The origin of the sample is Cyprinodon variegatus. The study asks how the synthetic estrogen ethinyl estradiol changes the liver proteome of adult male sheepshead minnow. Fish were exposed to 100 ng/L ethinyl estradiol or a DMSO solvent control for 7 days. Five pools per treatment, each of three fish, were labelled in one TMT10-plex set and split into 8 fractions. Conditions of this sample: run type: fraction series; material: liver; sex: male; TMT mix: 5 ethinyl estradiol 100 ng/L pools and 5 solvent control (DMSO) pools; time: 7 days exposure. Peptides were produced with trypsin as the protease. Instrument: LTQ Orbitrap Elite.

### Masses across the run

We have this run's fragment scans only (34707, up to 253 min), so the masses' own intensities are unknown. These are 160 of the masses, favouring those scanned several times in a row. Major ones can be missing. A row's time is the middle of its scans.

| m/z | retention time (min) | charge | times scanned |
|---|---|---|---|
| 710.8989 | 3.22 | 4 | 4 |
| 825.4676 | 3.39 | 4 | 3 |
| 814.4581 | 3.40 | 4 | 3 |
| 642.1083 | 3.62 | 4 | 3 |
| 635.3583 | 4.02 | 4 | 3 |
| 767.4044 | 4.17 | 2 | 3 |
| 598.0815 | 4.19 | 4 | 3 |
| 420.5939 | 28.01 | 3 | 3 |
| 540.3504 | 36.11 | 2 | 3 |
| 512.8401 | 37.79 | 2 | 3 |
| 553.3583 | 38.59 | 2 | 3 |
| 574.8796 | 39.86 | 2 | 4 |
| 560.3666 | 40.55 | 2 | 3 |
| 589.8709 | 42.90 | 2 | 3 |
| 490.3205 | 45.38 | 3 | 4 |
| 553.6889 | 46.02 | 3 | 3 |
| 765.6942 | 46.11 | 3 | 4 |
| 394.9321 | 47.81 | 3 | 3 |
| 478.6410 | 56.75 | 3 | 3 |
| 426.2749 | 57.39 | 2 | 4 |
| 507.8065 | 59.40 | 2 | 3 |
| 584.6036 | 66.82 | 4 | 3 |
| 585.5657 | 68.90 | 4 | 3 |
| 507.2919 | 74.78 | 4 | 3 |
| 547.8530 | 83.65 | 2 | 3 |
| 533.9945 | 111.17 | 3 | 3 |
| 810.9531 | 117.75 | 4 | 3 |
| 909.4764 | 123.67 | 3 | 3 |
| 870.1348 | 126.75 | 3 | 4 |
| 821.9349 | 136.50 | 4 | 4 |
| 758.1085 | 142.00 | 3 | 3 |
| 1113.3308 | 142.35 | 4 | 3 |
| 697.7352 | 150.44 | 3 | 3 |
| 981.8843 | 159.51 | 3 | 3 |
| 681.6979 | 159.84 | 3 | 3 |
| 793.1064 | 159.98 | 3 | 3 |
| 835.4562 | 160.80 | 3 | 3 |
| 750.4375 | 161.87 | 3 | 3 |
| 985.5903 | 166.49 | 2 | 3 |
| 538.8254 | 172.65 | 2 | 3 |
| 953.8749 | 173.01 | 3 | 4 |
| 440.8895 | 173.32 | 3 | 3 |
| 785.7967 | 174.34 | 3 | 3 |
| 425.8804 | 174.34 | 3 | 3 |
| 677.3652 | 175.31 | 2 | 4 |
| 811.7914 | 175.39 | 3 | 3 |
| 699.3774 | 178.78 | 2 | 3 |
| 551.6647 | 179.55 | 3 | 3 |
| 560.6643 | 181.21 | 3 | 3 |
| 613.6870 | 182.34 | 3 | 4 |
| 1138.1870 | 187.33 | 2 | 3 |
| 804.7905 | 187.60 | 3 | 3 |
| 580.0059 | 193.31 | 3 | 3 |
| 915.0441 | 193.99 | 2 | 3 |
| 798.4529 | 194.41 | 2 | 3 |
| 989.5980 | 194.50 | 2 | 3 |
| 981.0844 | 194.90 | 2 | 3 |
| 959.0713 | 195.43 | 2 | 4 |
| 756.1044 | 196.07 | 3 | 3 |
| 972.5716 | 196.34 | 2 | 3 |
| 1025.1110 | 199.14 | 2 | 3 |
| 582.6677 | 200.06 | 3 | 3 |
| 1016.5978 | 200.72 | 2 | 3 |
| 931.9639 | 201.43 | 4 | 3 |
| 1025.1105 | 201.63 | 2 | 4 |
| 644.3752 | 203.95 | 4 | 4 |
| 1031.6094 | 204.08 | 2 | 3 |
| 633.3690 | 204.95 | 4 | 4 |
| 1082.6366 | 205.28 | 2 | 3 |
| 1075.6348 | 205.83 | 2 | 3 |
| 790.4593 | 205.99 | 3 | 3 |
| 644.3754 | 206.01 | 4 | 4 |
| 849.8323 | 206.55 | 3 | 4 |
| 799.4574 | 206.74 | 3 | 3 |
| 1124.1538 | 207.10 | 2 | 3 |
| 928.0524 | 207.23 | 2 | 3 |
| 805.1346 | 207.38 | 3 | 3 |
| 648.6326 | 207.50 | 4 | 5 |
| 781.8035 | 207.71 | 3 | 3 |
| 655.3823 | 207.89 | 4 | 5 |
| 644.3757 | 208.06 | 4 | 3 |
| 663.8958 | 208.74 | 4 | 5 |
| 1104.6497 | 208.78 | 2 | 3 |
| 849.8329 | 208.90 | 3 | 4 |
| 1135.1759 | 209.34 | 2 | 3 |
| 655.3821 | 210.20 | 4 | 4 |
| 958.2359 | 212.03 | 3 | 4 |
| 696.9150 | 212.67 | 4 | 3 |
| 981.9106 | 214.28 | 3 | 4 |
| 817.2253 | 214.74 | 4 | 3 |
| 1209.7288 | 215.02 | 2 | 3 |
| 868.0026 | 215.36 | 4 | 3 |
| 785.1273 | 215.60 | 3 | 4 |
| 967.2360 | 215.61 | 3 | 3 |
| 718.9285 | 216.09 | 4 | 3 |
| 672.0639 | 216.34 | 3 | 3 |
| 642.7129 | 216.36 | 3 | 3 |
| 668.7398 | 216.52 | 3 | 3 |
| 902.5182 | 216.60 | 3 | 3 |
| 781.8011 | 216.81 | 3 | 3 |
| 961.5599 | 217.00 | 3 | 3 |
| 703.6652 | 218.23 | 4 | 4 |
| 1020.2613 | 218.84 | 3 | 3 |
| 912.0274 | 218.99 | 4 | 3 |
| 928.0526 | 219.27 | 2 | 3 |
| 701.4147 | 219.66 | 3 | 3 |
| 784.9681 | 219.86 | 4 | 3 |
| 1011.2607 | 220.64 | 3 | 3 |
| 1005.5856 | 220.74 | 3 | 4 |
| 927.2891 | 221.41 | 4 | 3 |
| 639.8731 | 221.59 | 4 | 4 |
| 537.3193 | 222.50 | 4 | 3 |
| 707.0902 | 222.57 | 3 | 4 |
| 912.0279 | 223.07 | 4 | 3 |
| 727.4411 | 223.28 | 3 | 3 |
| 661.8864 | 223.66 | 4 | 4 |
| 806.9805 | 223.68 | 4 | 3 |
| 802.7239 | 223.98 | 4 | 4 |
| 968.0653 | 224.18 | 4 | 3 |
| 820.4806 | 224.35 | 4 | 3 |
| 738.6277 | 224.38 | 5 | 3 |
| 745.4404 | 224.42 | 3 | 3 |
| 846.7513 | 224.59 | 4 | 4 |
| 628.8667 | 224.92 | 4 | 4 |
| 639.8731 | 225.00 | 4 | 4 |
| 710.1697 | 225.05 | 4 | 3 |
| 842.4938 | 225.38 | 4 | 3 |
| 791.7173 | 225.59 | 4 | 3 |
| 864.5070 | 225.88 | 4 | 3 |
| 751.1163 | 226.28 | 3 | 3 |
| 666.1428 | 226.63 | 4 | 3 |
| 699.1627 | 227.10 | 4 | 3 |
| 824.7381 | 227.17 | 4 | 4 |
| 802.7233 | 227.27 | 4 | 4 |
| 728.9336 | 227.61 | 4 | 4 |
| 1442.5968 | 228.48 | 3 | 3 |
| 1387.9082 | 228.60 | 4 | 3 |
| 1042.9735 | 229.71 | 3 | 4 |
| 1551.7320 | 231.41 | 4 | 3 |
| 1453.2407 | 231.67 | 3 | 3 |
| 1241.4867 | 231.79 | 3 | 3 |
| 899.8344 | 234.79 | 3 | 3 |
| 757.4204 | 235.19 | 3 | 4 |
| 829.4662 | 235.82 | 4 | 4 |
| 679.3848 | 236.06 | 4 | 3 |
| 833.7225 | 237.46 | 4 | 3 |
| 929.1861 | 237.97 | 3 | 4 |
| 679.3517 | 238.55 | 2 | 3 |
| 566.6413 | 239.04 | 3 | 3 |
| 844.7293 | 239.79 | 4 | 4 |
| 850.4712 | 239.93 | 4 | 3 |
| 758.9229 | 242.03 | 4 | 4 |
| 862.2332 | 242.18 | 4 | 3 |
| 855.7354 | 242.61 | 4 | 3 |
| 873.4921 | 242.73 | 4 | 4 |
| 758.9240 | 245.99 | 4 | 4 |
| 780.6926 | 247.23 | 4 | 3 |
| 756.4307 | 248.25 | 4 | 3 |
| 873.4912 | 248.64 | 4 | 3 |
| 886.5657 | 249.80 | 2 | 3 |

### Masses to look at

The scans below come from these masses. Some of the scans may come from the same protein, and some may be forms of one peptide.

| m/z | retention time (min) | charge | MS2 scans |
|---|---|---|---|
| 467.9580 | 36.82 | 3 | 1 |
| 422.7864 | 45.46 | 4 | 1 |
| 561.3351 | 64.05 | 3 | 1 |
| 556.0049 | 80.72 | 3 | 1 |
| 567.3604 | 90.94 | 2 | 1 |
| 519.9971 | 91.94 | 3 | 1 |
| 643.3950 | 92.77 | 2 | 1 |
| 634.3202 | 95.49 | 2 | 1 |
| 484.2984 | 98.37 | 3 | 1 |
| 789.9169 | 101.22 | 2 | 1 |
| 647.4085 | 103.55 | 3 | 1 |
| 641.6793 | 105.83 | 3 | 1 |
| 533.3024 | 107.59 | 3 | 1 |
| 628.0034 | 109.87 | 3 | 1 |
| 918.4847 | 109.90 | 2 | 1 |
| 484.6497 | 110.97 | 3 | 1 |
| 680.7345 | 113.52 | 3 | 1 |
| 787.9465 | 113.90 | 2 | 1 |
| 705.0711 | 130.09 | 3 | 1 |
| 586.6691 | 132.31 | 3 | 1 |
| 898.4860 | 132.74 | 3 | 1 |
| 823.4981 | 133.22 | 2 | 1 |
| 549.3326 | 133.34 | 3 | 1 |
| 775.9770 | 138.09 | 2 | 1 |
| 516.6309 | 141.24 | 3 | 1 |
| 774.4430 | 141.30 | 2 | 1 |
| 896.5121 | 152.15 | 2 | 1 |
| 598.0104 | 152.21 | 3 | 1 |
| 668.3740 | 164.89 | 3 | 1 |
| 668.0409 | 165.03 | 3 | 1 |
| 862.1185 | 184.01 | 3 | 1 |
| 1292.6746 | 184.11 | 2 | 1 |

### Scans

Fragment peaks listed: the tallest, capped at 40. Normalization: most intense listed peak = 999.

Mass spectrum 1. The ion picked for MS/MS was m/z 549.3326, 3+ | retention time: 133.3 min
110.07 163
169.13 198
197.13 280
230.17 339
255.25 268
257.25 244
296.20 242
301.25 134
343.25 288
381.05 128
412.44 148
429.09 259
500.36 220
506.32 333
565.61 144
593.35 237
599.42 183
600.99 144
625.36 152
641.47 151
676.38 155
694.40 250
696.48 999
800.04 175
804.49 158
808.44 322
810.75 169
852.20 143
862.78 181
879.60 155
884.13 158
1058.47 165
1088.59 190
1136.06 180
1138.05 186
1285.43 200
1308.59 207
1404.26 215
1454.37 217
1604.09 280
Ion assignments: 500.36 (y4), 599.42 (y5 +V), 696.48 (y6 +P), 343.25 (b1 +[TMT6plex]-L), 506.32 (b2 +Y), 593.35 (b3 +S), 694.40 (b4 +T), 808.44 (b5 +N), 676.38 (b4-H2O), 296.20 (int. PVV), 230.17 (cleaved tag)
Best candidate: [TMT6plex]-LYSTNAAPVVLLR 99%

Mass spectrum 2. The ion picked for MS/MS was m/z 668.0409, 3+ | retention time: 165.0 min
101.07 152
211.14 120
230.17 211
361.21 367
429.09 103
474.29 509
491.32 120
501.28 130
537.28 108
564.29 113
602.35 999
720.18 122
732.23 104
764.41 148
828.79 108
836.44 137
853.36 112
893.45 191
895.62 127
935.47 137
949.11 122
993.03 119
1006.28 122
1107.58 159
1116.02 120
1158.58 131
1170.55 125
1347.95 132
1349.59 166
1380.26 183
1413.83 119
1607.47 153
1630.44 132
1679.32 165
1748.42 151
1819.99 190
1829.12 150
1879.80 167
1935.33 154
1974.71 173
Ion assignments: 537.28 (y4), 764.41 (y6 +QV), 893.45 (y7 +E), 1107.58 (y9 +TL), 361.21 (b1 +[TMT6plex]-M), 474.29 (b2 +I), 602.35 (b3 +Q), 101.07 (imm. Q), 230.17 (cleaved tag)
Best candidate: [TMT6plex]-MIQPPVTLEQVFSQR 99%

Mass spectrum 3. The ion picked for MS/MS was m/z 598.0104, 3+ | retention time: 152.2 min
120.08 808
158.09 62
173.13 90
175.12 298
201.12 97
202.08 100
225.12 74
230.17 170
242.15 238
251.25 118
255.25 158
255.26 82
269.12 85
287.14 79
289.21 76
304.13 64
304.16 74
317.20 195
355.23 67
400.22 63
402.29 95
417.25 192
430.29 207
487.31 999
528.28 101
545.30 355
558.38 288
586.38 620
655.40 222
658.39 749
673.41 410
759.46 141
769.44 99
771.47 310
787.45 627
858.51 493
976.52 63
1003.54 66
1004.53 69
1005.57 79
Ion assignments: 175.12 (y1 +R), 304.16 (y2 +E), 417.25 (y3 +L), 545.30 (y4 +Q), 658.39 (y5 +L), 771.47 (y6 +I), 858.51 (y7 +S), 1005.57 (y8 +F), 317.20 (b1 +[TMT6plex]-S), 430.29 (b2 +I), 487.31 (b3 +G), 586.38 (b4 +V), 673.41 (b5 +S), 787.45 (b6 +N), 158.09 (y1-NH3), 287.14 (y2-NH3), 400.22 (y3-NH3), 528.28 (y4-NH3), 655.40 (b5-H2O), 769.44 (b6-H2O), 1003.54 (b8-H2O), 1004.53 (b8-NH3), 289.21 (a1), 402.29 (a2), 558.38 (a4), 759.46 (a6), 173.13 (int. SI-CO), 201.12 (int. SI), 202.08 (int. SN), 242.15 (int. LQ), 355.23 (int. ILQ), 120.08 (imm. F), 230.17 (cleaved tag)
Best candidate: [TMT6plex]-SIGVSNFSILQLER 99%

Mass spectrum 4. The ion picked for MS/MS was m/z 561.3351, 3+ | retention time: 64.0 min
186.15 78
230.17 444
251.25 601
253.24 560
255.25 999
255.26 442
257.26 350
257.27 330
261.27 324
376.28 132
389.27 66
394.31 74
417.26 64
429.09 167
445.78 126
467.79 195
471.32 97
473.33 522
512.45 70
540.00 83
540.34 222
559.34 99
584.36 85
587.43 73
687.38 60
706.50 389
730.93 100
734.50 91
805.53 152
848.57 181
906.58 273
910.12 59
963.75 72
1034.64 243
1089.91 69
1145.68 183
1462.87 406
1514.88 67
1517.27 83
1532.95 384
Ion assignments: 376.28 (y1 +K[TMT6plex]), 473.33 (y2 +P), 587.43 (b1 +[TMT6plex]-K[TMT6plex]), 734.50 (b2 +F), 805.53 (b3 +A), 467.79 (b4^2 +E), 584.36 (y3-NH3), 1145.68 (b6-CH4SO), 706.50 (a2), 540.00 (p-CH4SO^3), 230.17 (cleaved tag)
Best candidate: [TMT6plex]-K[TMT6plex]FAEM[Oxidation]QPK[TMT6plex] 99%

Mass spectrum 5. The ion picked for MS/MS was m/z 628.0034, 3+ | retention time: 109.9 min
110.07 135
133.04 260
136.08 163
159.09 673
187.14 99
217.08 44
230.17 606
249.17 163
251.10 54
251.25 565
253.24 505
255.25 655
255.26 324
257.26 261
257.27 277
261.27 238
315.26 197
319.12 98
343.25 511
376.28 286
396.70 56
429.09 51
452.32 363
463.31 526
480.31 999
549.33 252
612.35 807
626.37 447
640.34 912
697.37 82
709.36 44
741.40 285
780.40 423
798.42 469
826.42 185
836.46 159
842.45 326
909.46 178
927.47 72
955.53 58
Ion assignments: 376.28 (y1 +K[TMT6plex]), 463.31 (y2 +S), 626.37 (y3 +Y), 741.40 (y4 +D), 842.45 (y5 +T), 955.53 (y6 +L), 343.25 (b1 +[TMT6plex]-L), 480.31 (b2 +H), 640.34 (b3 +C[Carbamidomethyl]), 826.42 (b4 +W), 927.47 (b5 +T), 909.46 (b5-H2O), 315.26 (a1), 452.32 (a2), 612.35 (a3), 798.42 (a4), 217.08 (int. TD), 251.10 (int. YS), 110.07 (imm. H), 133.04 (imm. C(cam)), 136.08 (imm. Y), 159.09 (imm. W), 230.17 (cleaved tag)
Best candidate: [TMT6plex]-LHC[Carbamidomethyl]WTLTDYSK[TMT6plex] 99%

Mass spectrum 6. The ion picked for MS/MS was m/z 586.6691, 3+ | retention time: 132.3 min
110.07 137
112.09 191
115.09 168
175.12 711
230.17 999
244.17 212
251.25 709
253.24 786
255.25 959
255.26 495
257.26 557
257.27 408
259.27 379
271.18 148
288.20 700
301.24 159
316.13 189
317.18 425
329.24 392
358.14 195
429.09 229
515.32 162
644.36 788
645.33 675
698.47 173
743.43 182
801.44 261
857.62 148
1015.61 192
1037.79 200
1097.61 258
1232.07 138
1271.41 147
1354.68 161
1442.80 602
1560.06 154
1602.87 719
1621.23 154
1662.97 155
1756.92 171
Ion assignments: 175.12 (y1 +R), 288.20 (y2 +I), 645.33 (y5 +PME), 801.44 (y6 +R), 329.24 (b1 +[TMT6plex]-V), 515.32 (b2 +W), 644.36 (b3 +E), 743.43 (b4 +V), 271.18 (y2-NH3), 1097.61 (y9-NH3), 301.24 (a1), 358.14 (int. PME), 112.09 (imm. R-NH3), 230.17 (cleaved tag)
Best candidate: [TMT6plex]-VWEVTLRPMEIR 99%

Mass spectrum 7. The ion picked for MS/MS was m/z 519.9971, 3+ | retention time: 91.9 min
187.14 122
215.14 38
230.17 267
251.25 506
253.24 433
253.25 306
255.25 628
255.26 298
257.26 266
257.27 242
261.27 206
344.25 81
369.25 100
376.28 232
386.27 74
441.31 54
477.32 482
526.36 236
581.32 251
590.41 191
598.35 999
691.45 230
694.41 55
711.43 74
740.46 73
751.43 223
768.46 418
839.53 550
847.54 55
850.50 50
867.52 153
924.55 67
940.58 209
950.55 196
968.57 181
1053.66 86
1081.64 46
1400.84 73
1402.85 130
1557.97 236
Ion assignments: 376.28 (y1 +K[TMT6plex]), 477.32 (y2 +T), 590.41 (y3 +L), 691.45 (y4 +T), 847.54 (y6 +GV), 386.27 (b1 +[TMT6plex]-R), 598.35 (b3 +PD), 711.43 (b4 +L), 768.46 (b5 +G), 867.52 (b6 +V), 968.57 (b7 +T), 581.32 (b3-NH3), 694.41 (b4-NH3), 751.43 (b5-NH3), 850.50 (b6-NH3), 950.55 (b7-H2O), 740.46 (a5), 839.53 (a6), 940.58 (a7), 1557.97 (p), 187.14 (int. TL-CO), 215.14 (int. TL), 230.17 (cleaved tag)
Best candidate: [TMT6plex]-RPDLGVTLTK[TMT6plex] 70%; else [TMT6plex]-RPDLGVTITK[TMT6plex] 30%
Leucine and isoleucine cannot be told apart here.

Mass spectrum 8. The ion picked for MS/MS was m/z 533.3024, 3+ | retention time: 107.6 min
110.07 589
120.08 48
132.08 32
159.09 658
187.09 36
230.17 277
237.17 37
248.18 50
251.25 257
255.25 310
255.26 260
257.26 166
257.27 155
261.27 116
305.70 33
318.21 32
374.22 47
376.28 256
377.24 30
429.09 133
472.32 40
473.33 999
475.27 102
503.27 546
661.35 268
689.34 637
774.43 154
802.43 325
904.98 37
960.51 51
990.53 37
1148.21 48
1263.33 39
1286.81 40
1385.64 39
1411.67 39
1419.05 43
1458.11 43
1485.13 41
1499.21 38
Ion assignments: 376.28 (y1 +K[TMT6plex]), 473.33 (y2 +P), 237.17 (y2^2), 305.70 (y3^2 +H), 374.22 (b2 +[TMT6plex]-GS), 503.27 (b3 +E), 689.34 (b4 +W), 802.43 (b5 +L), 475.27 (a3), 661.35 (a4), 774.43 (a5), 110.07 (imm. H), 159.09 (imm. W), 230.17 (cleaved tag)
Best candidate: [TMT6plex]-GSEWLWHPK[TMT6plex] 99%

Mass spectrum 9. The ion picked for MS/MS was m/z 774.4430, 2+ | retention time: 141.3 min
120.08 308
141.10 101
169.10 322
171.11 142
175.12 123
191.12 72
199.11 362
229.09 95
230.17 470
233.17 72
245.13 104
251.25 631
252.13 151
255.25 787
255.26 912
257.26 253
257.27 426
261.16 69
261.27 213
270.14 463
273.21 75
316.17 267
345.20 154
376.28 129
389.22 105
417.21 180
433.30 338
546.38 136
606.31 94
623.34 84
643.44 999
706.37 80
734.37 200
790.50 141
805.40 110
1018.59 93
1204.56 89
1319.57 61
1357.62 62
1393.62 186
Ion assignments: 376.28 (y1 +K[TMT6plex]), 433.30 (y2 +G), 546.38 (y3 +L), 643.44 (y4 +P), 790.50 (y5 +F), 1018.59 (y7 +NN), 199.11 (b2 +TP), 270.14 (b3 +A), 417.21 (b4 +F), 252.13 (b3-H2O), 171.11 (a2), 389.22 (a4), 316.17 (int. PAF), 120.08 (imm. F), 230.17 (cleaved tag)
Best candidate: TPAFLNNFPLGK[TMT6plex] 99%

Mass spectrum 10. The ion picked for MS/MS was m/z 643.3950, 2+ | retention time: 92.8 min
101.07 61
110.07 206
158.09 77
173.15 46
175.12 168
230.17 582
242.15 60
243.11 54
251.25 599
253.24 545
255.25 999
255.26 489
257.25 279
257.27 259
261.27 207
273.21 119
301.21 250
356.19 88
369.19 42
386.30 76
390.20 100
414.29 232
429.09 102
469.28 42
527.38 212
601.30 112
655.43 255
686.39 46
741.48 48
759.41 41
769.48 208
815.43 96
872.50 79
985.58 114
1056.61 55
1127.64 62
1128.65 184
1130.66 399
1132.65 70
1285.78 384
Ion assignments: 175.12 (y1 +R), 759.41 (y6), 872.50 (y7 +L), 985.58 (y8 +I), 301.21 (b1 +[TMT6plex]-A), 414.29 (b2 +I), 527.38 (b3 +L), 655.43 (b4 +Q), 769.48 (b5 +N), 158.09 (y1-NH3), 273.21 (a1), 386.30 (a2), 741.48 (a5), 1285.78 (p), 356.19 (int. LQN), 469.28 (int. ILQN), 101.07 (imm. Q), 230.17 (cleaved tag)
Best candidate: [TMT6plex]-AILQNIQTR 99%

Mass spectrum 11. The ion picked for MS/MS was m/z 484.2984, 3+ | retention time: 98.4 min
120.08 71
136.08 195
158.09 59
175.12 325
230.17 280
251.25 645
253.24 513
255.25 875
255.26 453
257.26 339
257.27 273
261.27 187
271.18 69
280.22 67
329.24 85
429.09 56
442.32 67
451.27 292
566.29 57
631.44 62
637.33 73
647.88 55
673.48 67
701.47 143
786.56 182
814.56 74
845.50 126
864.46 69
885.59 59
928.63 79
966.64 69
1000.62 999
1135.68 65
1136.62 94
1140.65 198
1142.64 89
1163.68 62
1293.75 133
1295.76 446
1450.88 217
Ion assignments: 175.12 (y1 +R), 451.27 (y3 +YL), 566.29 (y4 +D), 637.33 (y5 +A), 864.46 (y7 +NL), 701.47 (b2 +[TMT6plex]-K[TMT6plex]N), 814.56 (b3 +L), 885.59 (b4 +A), 1000.62 (b5 +D), 1163.68 (b6 +Y), 158.09 (y1-NH3), 271.18 (y2-NH3), 673.48 (a2), 786.56 (a3), 1135.68 (a6), 1450.88 (p), 136.08 (imm. Y), 230.17 (cleaved tag)
Best candidate: [TMT6plex]-K[TMT6plex]NLADYLR 99%

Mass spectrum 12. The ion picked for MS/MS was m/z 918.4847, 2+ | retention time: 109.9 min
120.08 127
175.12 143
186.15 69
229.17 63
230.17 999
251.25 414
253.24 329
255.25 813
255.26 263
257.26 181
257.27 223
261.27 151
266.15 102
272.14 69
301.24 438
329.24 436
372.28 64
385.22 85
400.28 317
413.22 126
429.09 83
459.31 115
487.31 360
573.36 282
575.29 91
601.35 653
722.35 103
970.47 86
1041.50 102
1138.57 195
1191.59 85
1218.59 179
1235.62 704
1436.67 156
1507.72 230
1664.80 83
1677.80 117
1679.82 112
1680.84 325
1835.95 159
Ion assignments: 175.12 (y1 +R), 575.29 (y5), 722.35 (y6 +F), 970.47 (y8 +FT), 1041.50 (y9 +A), 1138.57 (y10 +P), 1235.62 (y11 +P), 1436.67 (y13 +SN), 1507.72 (y14 +A), 329.24 (b1 +[TMT6plex]-V), 400.28 (b2 +A), 487.31 (b3 +S), 601.35 (b4 +N), 272.14 (y2-NH3), 1218.59 (y11-NH3), 301.24 (a1), 372.28 (a2), 459.31 (a3), 573.36 (a4), 1835.95 (p), 266.15 (int. PPA), 413.22 (int. PPAF), 120.08 (imm. F), 230.17 (cleaved tag)
Best candidate: [TMT6plex]-VASNPPAFTFGQTNR 99%

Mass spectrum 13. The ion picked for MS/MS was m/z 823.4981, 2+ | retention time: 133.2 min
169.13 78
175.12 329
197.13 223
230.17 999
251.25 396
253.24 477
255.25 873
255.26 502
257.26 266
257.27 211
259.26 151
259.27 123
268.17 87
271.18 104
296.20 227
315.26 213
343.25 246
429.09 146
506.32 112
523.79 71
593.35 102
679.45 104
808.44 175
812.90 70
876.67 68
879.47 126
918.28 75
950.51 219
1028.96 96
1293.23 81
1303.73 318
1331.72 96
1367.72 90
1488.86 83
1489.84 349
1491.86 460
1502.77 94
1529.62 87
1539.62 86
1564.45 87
Same neutral mass as scan 1, in a different charge state and at about the same time. Recurring here: that scan's b1, b2, b3 and b5.
Ion assignments: 175.12 (y1 +R), 1303.73 (y12), 343.25 (b1 +[TMT6plex]-L), 506.32 (b2 +Y), 593.35 (b3 +S), 808.44 (b5 +TN), 879.47 (b6 +A), 950.51 (b7 +A), 271.18 (y2-NH3), 679.45 (y6-NH3), 315.26 (a1), 268.17 (int. APV), 296.20 (int. PVV), 230.17 (cleaved tag)
Best candidate: [TMT6plex]-LYSTNAAPVVLLR 99%

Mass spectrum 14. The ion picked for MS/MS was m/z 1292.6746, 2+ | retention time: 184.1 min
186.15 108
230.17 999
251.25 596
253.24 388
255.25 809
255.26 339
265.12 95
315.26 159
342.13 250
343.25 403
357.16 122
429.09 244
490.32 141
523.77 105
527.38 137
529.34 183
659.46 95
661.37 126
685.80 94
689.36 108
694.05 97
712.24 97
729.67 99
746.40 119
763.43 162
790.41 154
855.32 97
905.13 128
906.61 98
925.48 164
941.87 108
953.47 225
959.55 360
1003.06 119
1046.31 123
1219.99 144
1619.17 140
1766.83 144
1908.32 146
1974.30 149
Ion assignments: 490.32 (y2 +NK[TMT6plex]), 763.43 (y4 +C[Carbamidomethyl]L), 959.55 (y6 +PV), 343.25 (b1 +[TMT6plex]-L), 529.34 (b2 +W), 689.36 (b3 +C[Carbamidomethyl]), 790.41 (b4 +T), 953.47 (b5 +Y), 315.26 (a1), 661.37 (a3), 925.48 (a5), 342.13 (int. PED), 357.16 (int. PVC[Carbamidomethyl]), 230.17 (cleaved tag)
Best candidate: [TMT6plex]-LWC[Carbamidomethyl]TYFAPEDIPVC[Carbamidomethyl]LNK[TMT6plex] 99%

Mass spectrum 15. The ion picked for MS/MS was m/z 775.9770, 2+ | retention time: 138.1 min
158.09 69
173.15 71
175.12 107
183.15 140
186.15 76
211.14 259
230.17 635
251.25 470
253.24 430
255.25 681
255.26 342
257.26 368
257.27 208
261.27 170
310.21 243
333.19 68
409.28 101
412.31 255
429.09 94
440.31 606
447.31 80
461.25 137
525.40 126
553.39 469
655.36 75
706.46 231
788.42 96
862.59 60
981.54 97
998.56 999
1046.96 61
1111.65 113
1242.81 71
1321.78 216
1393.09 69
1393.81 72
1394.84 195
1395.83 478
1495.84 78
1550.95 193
Ion assignments: 175.12 (y1 +R), 333.19 (y3 +TG), 461.25 (y4 +Q), 788.42 (y7 +VVE), 998.56 (y9 +PI), 1111.65 (y10 +I), 440.31 (b2 +[TMT6plex]-PL), 553.39 (b3 +I), 158.09 (y1-NH3), 981.54 (y9-NH3), 412.31 (a2), 525.40 (a3), 1550.95 (p), 310.21 (int. PIV), 409.28 (int. PIVV), 230.17 (cleaved tag)
Best candidate: [TMT6plex]-PLIPIVVEQTGR 99%

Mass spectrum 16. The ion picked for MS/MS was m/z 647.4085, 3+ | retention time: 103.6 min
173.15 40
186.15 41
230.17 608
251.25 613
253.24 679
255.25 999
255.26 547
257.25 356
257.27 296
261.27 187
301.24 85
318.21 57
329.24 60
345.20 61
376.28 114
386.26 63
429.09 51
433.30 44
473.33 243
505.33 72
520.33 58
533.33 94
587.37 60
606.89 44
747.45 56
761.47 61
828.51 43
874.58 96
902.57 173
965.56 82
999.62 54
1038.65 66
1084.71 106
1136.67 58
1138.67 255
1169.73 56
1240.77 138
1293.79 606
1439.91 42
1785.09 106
Ion assignments: 376.28 (y1 +K[TMT6plex]), 473.33 (y2 +P), 587.37 (y3 +N), 828.51 (y6 +GAL), 1038.65 (y8 +PI), 345.20 (b1 +[TMT6plex]-D), 902.57 (b4 +LSK[TMT6plex]), 999.62 (b5 +P), 1169.73 (b7 +IG), 1240.77 (b8 +A), 874.58 (a4), 230.17 (cleaved tag)
Best candidate: [TMT6plex]-DLSK[TMT6plex]PIGALNPK[TMT6plex] 90%
Likely interfering peptide: [TMT6plex]-VGFLQSGK[TMT6plex] (2+), giving 386.26 (b2), 433.30 (y2), 520.33 (y3), 533.33 (b3), 761.47 (y5), 965.56 (y7)

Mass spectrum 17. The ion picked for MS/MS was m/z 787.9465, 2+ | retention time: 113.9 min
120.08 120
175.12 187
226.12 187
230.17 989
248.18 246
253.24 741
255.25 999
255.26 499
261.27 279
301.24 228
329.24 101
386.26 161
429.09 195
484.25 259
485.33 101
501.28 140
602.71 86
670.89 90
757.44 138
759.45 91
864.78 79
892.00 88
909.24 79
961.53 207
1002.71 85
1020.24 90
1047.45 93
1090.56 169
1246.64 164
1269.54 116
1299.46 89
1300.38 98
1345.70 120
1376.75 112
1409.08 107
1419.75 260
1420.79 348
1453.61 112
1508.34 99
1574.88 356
Ion assignments: 175.12 (y1 +R), 501.28 (y4 +PQT), 1090.56 (y10), 1246.64 (y12 +GV), 329.24 (b1 +[TMT6plex]-V), 386.26 (b2 +G), 485.33 (b3 +V), 757.44 (b6 +GTN), 961.53 (b8 +FG), 484.25 (y4-NH3), 301.24 (a1), 1574.88 (p), 120.08 (imm. F), 230.17 (cleaved tag)
Best candidate: [TMT6plex]-VGVGTNFGLPQTR 99%

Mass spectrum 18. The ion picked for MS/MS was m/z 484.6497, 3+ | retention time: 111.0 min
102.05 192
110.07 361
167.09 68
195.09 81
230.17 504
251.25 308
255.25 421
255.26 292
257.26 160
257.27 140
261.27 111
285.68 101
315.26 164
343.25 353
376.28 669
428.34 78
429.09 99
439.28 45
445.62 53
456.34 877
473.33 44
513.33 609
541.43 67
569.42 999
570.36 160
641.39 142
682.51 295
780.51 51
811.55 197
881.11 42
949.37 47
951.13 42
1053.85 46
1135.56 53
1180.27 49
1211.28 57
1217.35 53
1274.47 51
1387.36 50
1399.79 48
Ion assignments: 376.28 (y1 +K[TMT6plex]), 513.33 (y2 +H), 570.36 (y3 +G), 285.68 (y3^2), 641.39 (y4 +A), 343.25 (b1 +[TMT6plex]-I), 456.34 (b2 +L), 569.42 (b3 +L), 682.51 (b4 +L), 811.55 (b5 +E), 315.26 (a1), 428.34 (a2), 541.43 (a3), 167.09 (int. GH-CO), 195.09 (int. GH), 102.05 (imm. E), 110.07 (imm. H), 230.17 (cleaved tag)
Best candidate: [TMT6plex]-ILLLEAGHK[TMT6plex] 99%

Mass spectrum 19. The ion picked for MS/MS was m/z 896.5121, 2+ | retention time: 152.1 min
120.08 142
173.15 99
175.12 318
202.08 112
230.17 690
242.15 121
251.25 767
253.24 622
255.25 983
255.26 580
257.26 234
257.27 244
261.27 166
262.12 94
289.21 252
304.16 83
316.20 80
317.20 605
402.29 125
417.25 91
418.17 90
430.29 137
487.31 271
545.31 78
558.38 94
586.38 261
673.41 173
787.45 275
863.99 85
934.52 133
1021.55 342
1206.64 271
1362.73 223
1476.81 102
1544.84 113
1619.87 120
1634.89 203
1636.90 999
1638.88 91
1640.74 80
Same neutral mass as scan 3, in a different charge state and at about the same time. The peaks in common include scan 3's b3, b4, b5, b6, y1, y2, y3 and y4.
Ion assignments: 175.12 (y1 +R), 304.16 (y2 +E), 417.25 (y3 +L), 545.31 (y4 +Q), 1206.64 (y10), 1362.73 (y12 +GV), 317.20 (b1 +[TMT6plex]-S), 430.29 (b2 +I), 487.31 (b3 +G), 586.38 (b4 +V), 673.41 (b5 +S), 787.45 (b6 +N), 934.52 (b7 +F), 1021.55 (b8 +S), 289.21 (a1), 402.29 (a2), 558.38 (a4), 120.08 (imm. F), 230.17 (cleaved tag)
Best candidate: [TMT6plex]-SIGVSNFSILQLER 99%

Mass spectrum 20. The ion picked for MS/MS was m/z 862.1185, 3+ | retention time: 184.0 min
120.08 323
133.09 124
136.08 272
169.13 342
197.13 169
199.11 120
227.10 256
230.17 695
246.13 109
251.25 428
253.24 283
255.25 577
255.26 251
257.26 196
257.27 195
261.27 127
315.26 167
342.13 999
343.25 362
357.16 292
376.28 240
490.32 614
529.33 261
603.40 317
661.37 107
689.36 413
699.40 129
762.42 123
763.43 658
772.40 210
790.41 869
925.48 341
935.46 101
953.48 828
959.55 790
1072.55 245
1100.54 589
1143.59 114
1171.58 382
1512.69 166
The same neutral mass as scan 14, at another charge and at about the same time. Shared peaks include that scan's b1, b2, b3, b4, b5, y2, y4 and y6.
Ion assignments: 376.28 (y1 +K[TMT6plex]), 490.32 (y2 +N), 603.40 (y3 +L), 763.43 (y4 +C[Carbamidomethyl]), 959.55 (y6 +PV), 343.25 (b1 +[TMT6plex]-L), 529.33 (b2 +W), 689.36 (b3 +C[Carbamidomethyl]), 790.41 (b4 +T), 953.48 (b5 +Y), 1100.54 (b6 +F), 1171.58 (b7 +A), 1512.69 (b10 +PED), 772.40 (b4-H2O), 935.46 (b5-H2O), 315.26 (a1), 661.37 (a3), 762.42 (a4), 925.48 (a5), 1072.55 (a6), 1143.59 (a7), 169.13 (int. PV-CO), 197.13 (int. PV), 199.11 (int. PE-CO), 227.10 (int. PE), 342.13 (int. PED), 357.16 (int. PVC[Carbamidomethyl]), 120.08 (imm. F), 136.08 (imm. Y), 230.17 (cleaved tag)
Best candidate: [TMT6plex]-LWC[Carbamidomethyl]TYFAPEDIPVC[Carbamidomethyl]LNK[TMT6plex] 99%

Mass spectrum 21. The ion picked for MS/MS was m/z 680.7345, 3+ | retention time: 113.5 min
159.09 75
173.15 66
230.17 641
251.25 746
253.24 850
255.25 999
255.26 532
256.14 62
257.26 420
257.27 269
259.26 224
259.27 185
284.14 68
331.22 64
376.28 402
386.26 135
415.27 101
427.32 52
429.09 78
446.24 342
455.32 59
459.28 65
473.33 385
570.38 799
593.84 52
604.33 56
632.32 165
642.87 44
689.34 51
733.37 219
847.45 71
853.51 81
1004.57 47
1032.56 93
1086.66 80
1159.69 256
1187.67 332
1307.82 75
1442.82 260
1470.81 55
Ion assignments: 376.28 (y1 +K[TMT6plex]), 473.33 (y2 +P), 570.38 (y3 +P), 853.51 (y5 +PW), 1307.82 (y7 +PK[TMT6plex]), 331.22 (b1 +[TMT6plex]-T), 446.24 (b2 +D), 632.32 (b3 +W), 733.37 (b4 +T), 642.87 (b7^2 +PK[TMT6plex]P), 1470.81 (b8 +W), 455.32 (y2-H2O), 604.33 (a3), 1442.82 (a8), 159.09 (imm. W), 230.17 (cleaved tag)
Best candidate: [TMT6plex]-TDWTPK[TMT6plex]PWPPK[TMT6plex] 99%

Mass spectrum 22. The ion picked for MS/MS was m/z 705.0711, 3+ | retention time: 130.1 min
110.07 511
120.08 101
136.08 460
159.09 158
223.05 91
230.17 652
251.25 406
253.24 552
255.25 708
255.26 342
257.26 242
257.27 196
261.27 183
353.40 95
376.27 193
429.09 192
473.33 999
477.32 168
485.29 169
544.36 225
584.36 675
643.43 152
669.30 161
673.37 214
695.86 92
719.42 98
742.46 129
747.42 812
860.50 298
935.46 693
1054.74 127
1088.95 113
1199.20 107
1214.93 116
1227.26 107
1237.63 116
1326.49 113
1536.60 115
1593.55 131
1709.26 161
Ion assignments: 376.27 (y1 +K[TMT6plex]), 473.33 (y2 +P), 643.43 (y4 +GL), 485.29 (b3 +[TMT6plex]-SPA), 584.36 (b4 +V), 747.42 (b5 +Y), 860.50 (b6 +I), 719.42 (a5), 136.08 (imm. Y), 230.17 (cleaved tag)
Best candidate: [TMT6plex]-SPAVYIYTSGTTGLPK[TMT6plex] 90%

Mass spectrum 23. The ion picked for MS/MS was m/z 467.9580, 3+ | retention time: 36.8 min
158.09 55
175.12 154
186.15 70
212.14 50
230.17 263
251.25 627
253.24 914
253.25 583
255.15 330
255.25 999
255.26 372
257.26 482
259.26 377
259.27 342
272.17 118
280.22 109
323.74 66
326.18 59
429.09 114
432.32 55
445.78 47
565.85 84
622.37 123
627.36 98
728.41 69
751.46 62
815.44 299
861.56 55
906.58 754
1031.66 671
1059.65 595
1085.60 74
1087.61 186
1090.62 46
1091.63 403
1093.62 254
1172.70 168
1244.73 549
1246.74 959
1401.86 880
Ion assignments: 175.12 (y1 +R), 272.17 (y2 +P), 627.36 (y6), 728.41 (y7 +T), 815.44 (y8 +S), 565.85 (b7^2), 158.09 (y1-NH3), 255.15 (y2-NH3), 1401.86 (p), 230.17 (cleaved tag)
Best candidate: [TMT6plex]-K[TMT6plex]STGQLGPR 90%

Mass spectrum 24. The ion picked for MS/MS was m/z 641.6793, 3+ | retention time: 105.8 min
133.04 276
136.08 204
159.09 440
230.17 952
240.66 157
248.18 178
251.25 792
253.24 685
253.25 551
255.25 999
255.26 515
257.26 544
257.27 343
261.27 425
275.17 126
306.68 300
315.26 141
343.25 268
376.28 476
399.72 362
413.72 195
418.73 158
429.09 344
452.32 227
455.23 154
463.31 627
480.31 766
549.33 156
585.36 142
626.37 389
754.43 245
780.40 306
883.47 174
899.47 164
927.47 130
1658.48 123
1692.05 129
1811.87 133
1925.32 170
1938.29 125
Ion assignments: 376.28 (y1 +K[TMT6plex]), 463.31 (y2 +S), 626.37 (y3 +Y), 754.43 (y4 +Q), 883.47 (y5 +E), 343.25 (b1 +[TMT6plex]-L), 480.31 (b2 +H), 240.66 (b2^2), 413.72 (b4^2 +C[Carbamidomethyl]W), 927.47 (b5 +T), 455.23 (b5-H2O^2), 315.26 (a1), 452.32 (a2), 899.47 (a5), 133.04 (imm. C(cam)), 136.08 (imm. Y), 159.09 (imm. W), 230.17 (cleaved tag)
Best candidate: [TMT6plex]-LHC[Carbamidomethyl]WTLEQYSK[TMT6plex] 99%

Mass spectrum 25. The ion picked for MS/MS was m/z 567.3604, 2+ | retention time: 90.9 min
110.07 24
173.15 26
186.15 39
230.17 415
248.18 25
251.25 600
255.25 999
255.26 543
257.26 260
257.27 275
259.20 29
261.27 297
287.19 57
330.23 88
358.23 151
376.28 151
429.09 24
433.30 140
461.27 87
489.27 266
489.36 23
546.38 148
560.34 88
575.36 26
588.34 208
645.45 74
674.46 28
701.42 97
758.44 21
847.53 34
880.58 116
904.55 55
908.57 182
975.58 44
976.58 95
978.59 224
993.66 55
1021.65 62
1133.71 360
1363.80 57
Ion assignments: 376.28 (y1 +K[TMT6plex]), 433.30 (y2 +G), 546.38 (y3 +L), 645.45 (y4 +V), 847.53 (y6 +AM), 287.19 (b1 +[TMT6plex]-G), 358.23 (b2 +A), 489.27 (b3 +M), 588.34 (b4 +V), 701.42 (b5 +L), 758.44 (b6 +G), 259.20 (a1), 330.23 (a2), 461.27 (a3), 560.34 (a4), 1133.71 (p), 230.17 (cleaved tag)
Best candidate: [TMT6plex]-GAMVLGK[TMT6plex] 99%

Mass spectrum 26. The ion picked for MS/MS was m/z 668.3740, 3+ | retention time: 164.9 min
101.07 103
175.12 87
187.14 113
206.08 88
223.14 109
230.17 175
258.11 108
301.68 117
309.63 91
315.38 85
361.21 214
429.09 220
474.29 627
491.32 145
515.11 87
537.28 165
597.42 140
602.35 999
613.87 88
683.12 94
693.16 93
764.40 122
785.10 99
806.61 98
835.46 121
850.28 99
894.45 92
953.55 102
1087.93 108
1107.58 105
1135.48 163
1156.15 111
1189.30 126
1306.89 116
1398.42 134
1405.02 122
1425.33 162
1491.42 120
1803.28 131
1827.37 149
Ion assignments: 175.12 (y1 +R), 537.28 (y4 +FSQ), 764.40 (y6 +QV), 1107.58 (y9 +TLE), 361.21 (b1 +[TMT6plex]-M), 474.29 (b2 +I), 602.35 (b3 +Q), 101.07 (imm. Q), 230.17 (cleaved tag)
Best candidate: [TMT6plex]-MIQPPVTLEQVFSQR with an M+1 precursor 99%

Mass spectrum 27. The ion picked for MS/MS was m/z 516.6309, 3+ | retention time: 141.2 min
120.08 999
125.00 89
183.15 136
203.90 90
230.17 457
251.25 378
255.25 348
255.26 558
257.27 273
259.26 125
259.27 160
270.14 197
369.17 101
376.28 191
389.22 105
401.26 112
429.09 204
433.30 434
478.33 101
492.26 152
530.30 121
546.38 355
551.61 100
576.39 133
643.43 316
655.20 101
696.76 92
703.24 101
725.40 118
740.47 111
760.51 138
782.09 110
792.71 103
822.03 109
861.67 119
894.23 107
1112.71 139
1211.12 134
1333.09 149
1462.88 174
The same neutral mass as scan 9, in a different charge state and at about the same time. Shared peaks include scan 9's b3, y1, y2, y3 and y4.
Ion assignments: 376.28 (y1 +K[TMT6plex]), 433.30 (y2 +G), 546.38 (y3 +L), 643.43 (y4 +P), 270.14 (b3 +TPA), 530.30 (b5 +FL), 120.08 (imm. F), 230.17 (cleaved tag)
Best candidate: TPAFLNNFPLGK[TMT6plex] 99%

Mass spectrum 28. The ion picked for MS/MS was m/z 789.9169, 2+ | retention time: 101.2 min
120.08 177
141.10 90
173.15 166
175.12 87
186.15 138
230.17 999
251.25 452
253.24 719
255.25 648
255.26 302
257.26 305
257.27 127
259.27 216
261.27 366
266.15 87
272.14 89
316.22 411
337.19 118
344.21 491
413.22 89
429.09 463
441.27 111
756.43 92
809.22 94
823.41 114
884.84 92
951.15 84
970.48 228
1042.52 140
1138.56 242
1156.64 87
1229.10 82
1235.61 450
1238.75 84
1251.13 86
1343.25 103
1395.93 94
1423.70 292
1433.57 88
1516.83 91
Compared with scan 12, the neutral mass is about 257.14 Da lighter. Shared peaks include that scan's y1, y8, y10 and y11. Shifted by that mass: scan 12's b4 to 344.21 (b1 here).
Ion assignments: 175.12 (y1 +R), 823.41 (y7), 970.48 (y8 +F), 1138.56 (y10 +PA), 1235.61 (y11 +P), 344.21 (b1 +[TMT6plex]-N), 441.27 (b2 +P), 756.43 (b5 +PAF), 272.14 (y2-NH3), 316.22 (a1), 266.15 (int. PPA), 413.22 (int. PPAF), 120.08 (imm. F), 230.17 (cleaved tag)
Best candidate: [TMT6plex]-NPPAFTFGQTNR 80%

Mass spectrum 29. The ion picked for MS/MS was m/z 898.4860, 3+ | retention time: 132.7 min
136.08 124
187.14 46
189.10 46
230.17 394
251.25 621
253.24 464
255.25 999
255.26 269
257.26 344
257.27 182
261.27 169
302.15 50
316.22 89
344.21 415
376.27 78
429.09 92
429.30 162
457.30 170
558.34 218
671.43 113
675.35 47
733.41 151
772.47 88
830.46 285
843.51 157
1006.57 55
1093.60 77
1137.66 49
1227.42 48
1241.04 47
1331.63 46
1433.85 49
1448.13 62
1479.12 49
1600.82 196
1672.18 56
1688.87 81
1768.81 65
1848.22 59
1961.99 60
Ion assignments: 376.27 (y1 +K[TMT6plex]), 733.41 (y4 +PEM), 830.46 (y5 +P), 1600.82 (y12), 344.21 (b1 +[TMT6plex]-N), 457.30 (b2 +I), 558.34 (b3 +T), 671.43 (b4 +L), 772.47 (b5 +T), 843.51 (b6 +A), 1006.57 (b7 +Y), 1093.60 (b8 +S), 316.22 (a1), 429.30 (a2), 302.15 (int. PFG), 136.08 (imm. Y), 230.17 (cleaved tag)
Best candidate: [TMT6plex]-NITLTAYSPFGSPERPPEMK[TMT6plex] 99%

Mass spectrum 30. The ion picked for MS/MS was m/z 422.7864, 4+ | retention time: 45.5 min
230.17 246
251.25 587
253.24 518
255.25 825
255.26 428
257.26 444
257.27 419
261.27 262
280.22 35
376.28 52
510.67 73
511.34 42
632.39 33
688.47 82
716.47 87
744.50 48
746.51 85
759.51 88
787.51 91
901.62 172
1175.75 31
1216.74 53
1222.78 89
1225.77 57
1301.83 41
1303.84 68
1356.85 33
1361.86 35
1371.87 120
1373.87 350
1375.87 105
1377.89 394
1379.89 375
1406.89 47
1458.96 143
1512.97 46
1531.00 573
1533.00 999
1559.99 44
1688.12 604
Ion assignments: 376.28 (y1 +K[TMT6plex]), 901.62 (y4 +PAK[TMT6plex]), 716.47 (b2 +[TMT6plex]-K[TMT6plex]E), 787.51 (b3 +A), 688.47 (a2), 759.51 (a3), 1688.12 (p), 230.17 (cleaved tag)
Best candidate: [TMT6plex]-K[TMT6plex]EAPAK[TMT6plex]K[TMT6plex] 90%

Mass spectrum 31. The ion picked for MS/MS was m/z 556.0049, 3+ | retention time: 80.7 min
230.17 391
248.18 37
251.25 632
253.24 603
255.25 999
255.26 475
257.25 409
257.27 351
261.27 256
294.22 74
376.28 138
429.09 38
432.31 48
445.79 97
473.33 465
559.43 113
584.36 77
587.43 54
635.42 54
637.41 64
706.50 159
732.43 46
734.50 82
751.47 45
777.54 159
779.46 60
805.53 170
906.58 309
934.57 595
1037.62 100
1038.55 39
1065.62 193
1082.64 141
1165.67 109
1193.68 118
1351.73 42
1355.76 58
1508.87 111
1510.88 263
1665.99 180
Relative to scan 4, this peptide measures about 15.99 Da lighter. Recurring here: scan 4's b1, b2, b3, y1 and y2.
Ion assignments: 376.28 (y1 +K[TMT6plex]), 473.33 (y2 +P), 732.43 (y4 +MQ), 587.43 (b1 +[TMT6plex]-K[TMT6plex]), 294.22 (b1^2), 734.50 (b2 +F), 805.53 (b3 +A), 934.57 (b4 +E), 1065.62 (b5 +M), 1193.68 (b6 +Q), 584.36 (y3-NH3), 559.43 (a1), 706.50 (a2), 777.54 (a3), 906.58 (a4), 1037.62 (a5), 1665.99 (p), 230.17 (cleaved tag)
Best candidate: [TMT6plex]-K[TMT6plex]FAEMQPK[TMT6plex] 99%

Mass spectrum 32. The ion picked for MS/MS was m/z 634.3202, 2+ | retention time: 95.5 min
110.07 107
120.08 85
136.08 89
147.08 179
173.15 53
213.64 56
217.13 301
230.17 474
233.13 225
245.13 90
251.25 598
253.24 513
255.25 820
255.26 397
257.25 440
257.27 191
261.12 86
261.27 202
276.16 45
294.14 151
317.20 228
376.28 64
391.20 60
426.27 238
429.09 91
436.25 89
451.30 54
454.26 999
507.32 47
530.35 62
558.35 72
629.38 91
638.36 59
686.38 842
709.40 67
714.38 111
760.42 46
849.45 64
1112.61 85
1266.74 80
Ion assignments: 147.08 (y1 +Q), 294.14 (y2 +F), 391.20 (y3 +P), 317.20 (b1 +[TMT6plex]-S), 454.26 (b2 +H), 714.38 (b4 +PY), 436.25 (b2-H2O), 426.27 (a2), 686.38 (a4), 110.07 (imm. H), 120.08 (imm. F), 136.08 (imm. Y), 230.17 (cleaved tag)
Best candidate: [TMT6plex]-SHPYYPFQ 99%

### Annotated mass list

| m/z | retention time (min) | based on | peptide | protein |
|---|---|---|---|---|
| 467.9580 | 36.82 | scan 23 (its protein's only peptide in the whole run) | [TMT6plex]-K[TMT6plex]STGQLGPR | Furry homolog a (Drosophila) (A0A3Q2E335) (rests on one peptide) |
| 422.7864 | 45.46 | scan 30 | [TMT6plex]-K[TMT6plex]EAPAK[TMT6plex]K[TMT6plex] | Eukaryotic translation elongation factor 1 gamma (A0A3Q2GQB4) |
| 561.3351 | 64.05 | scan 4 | [TMT6plex]-K[TMT6plex]FAEM[Oxidation]QPK[TMT6plex] | Eukaryotic translation elongation factor 1 gamma (A0A3Q2GQB4) |
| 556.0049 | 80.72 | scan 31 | [TMT6plex]-K[TMT6plex]FAEMQPK[TMT6plex] | Eukaryotic translation elongation factor 1 gamma (A0A3Q2GQB4) |
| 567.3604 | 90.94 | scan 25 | [TMT6plex]-GAMVLGK[TMT6plex] | glycogenin glucosyltransferase (A0A3Q2G089) |
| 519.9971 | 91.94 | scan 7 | [TMT6plex]-RPDLGVTLTK[TMT6plex] (I or L uncertain) | glycogenin glucosyltransferase (A0A3Q2G089) |
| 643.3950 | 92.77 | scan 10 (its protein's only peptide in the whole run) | [TMT6plex]-AILQNIQTR | Importin 7 (A0A3Q2ECM3) (rests on one peptide) |
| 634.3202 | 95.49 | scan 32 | [TMT6plex]-SHPYYPFQ | alcohol dehydrogenase (NADP(+)) (A0A3Q2DG47) |
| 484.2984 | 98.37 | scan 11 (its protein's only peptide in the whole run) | [TMT6plex]-K[TMT6plex]NLADYLR | Proteasome subunit beta (A0A3Q2D826) (rests on one peptide) |
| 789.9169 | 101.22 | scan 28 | [TMT6plex]-NPPAFTFGQTNR (uncertain) | Eukaryotic translation elongation factor 1 gamma (A0A3Q2GQB4), if the peptide is right |
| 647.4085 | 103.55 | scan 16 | [TMT6plex]-DLSK[TMT6plex]PIGALNPK[TMT6plex] | Neurobeachin (A0A3Q2DBX2) |
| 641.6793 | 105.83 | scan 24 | [TMT6plex]-LHC[Carbamidomethyl]WTLEQYSK[TMT6plex] | a variant or close relative of glycogenin glucosyltransferase (A0A3Q2G089) |
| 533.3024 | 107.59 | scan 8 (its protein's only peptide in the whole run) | [TMT6plex]-GSEWLWHPK[TMT6plex] | Plakophilin 3b (A0A3Q2CJP1) (rests on one peptide) |
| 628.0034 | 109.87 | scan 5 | [TMT6plex]-LHC[Carbamidomethyl]WTLTDYSK[TMT6plex] | glycogenin glucosyltransferase (A0A3Q2G089) |
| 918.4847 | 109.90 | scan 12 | [TMT6plex]-VASNPPAFTFGQTNR | Eukaryotic translation elongation factor 1 gamma (A0A3Q2GQB4) |
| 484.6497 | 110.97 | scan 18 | [TMT6plex]-ILLLEAGHK[TMT6plex] | COQ6 |
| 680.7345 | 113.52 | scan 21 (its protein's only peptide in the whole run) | [TMT6plex]-TDWTPK[TMT6plex]PWPPK[TMT6plex] | Mitochondria localized glutamic acid rich protein (A0A3Q2DM01) (rests on one peptide) |
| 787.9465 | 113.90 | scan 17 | [TMT6plex]-VGVGTNFGLPQTR | Neurobeachin (A0A3Q2DBX2) |
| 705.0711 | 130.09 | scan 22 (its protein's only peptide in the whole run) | [TMT6plex]-SPAVYIYTSGTTGLPK[TMT6plex] | long-chain-fatty-acid--CoA ligase (A0A3Q2E1W4) (rests on one peptide) |
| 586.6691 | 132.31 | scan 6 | [TMT6plex]-VWEVTLRPMEIR | Alpha-mannosidase (A0A3Q2E2J6) |
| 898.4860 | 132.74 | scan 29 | [TMT6plex]-NITLTAYSPFGSPERPPEMK[TMT6plex] | alcohol dehydrogenase (NADP(+)) (A0A3Q2DG47) |
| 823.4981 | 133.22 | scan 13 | [TMT6plex]-LYSTNAAPVVLLR | COQ6 |
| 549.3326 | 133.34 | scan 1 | [TMT6plex]-LYSTNAAPVVLLR | COQ6 |
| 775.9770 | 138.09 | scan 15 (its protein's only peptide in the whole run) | [TMT6plex]-PLIPIVVEQTGR | ATP-dependent Clp protease proteolytic subunit (A0A3Q2CE19) (rests on one peptide) |
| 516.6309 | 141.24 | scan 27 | TPAFLNNFPLGK[TMT6plex] | Eukaryotic translation elongation factor 1 gamma (A0A3Q2GQB4) |
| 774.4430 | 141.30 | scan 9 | TPAFLNNFPLGK[TMT6plex] | Eukaryotic translation elongation factor 1 gamma (A0A3Q2GQB4) |
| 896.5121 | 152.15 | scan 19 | [TMT6plex]-SIGVSNFSILQLER | alcohol dehydrogenase (NADP(+)) (A0A3Q2DG47) |
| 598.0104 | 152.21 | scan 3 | [TMT6plex]-SIGVSNFSILQLER | alcohol dehydrogenase (NADP(+)) (A0A3Q2DG47) |
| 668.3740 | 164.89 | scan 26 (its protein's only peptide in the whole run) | [TMT6plex]-MIQPPVTLEQVFSQR with an M+1 precursor | ATG7 autophagy related 7 homolog (S. cerevisiae) (A0A3Q2E3D4) (rests on one peptide) |
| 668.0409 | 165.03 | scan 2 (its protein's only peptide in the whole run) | [TMT6plex]-MIQPPVTLEQVFSQR | ATG7 autophagy related 7 homolog (S. cerevisiae) (A0A3Q2E3D4) (rests on one peptide) |
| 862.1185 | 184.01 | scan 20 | [TMT6plex]-LWC[Carbamidomethyl]TYFAPEDIPVC[Carbamidomethyl]LNK[TMT6plex] | alcohol dehydrogenase (NADP(+)) (A0A3Q2DG47) |
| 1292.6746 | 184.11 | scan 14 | [TMT6plex]-LWC[Carbamidomethyl]TYFAPEDIPVC[Carbamidomethyl]LNK[TMT6plex] | alcohol dehydrogenase (NADP(+)) (A0A3Q2DG47) |

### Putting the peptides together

- Scans 1, 13 and 18: 2 peptides of Ubiquinone biosynthesis monooxygenase COQ6, mitochondrial (COQ6, A0A3Q2EKU4). These scans cover residues 78-86 and 447-459 of its 482 residues.
- Scans 3, 14, 19, 20, 29 and 32: 4 peptides of alcohol dehydrogenase (NADP(+)) (A0A3Q2DG47). These scans cover residues 85-101, 162-175, 208-227 and 314-321 of its 321 residues.
- Scans 4, 9, 12, 27, 30 and 31: 4 peptides of Eukaryotic translation elongation factor 1 gamma (A0A3Q2GQB4). These scans cover residues 9-35 and 198-212 of its 415 residues. Scan 28 may belong here too.
- Scans 5, 7, 24 and 25: 4 peptides of glycogenin glucosyltransferase (A0A3Q2G089) or of its close relatives.
- Scans 16 and 17: 2 peptides of Neurobeachin (A0A3Q2DBX2). These scans cover residues 2249-2261 and 2334-2345 of its 2928 residues.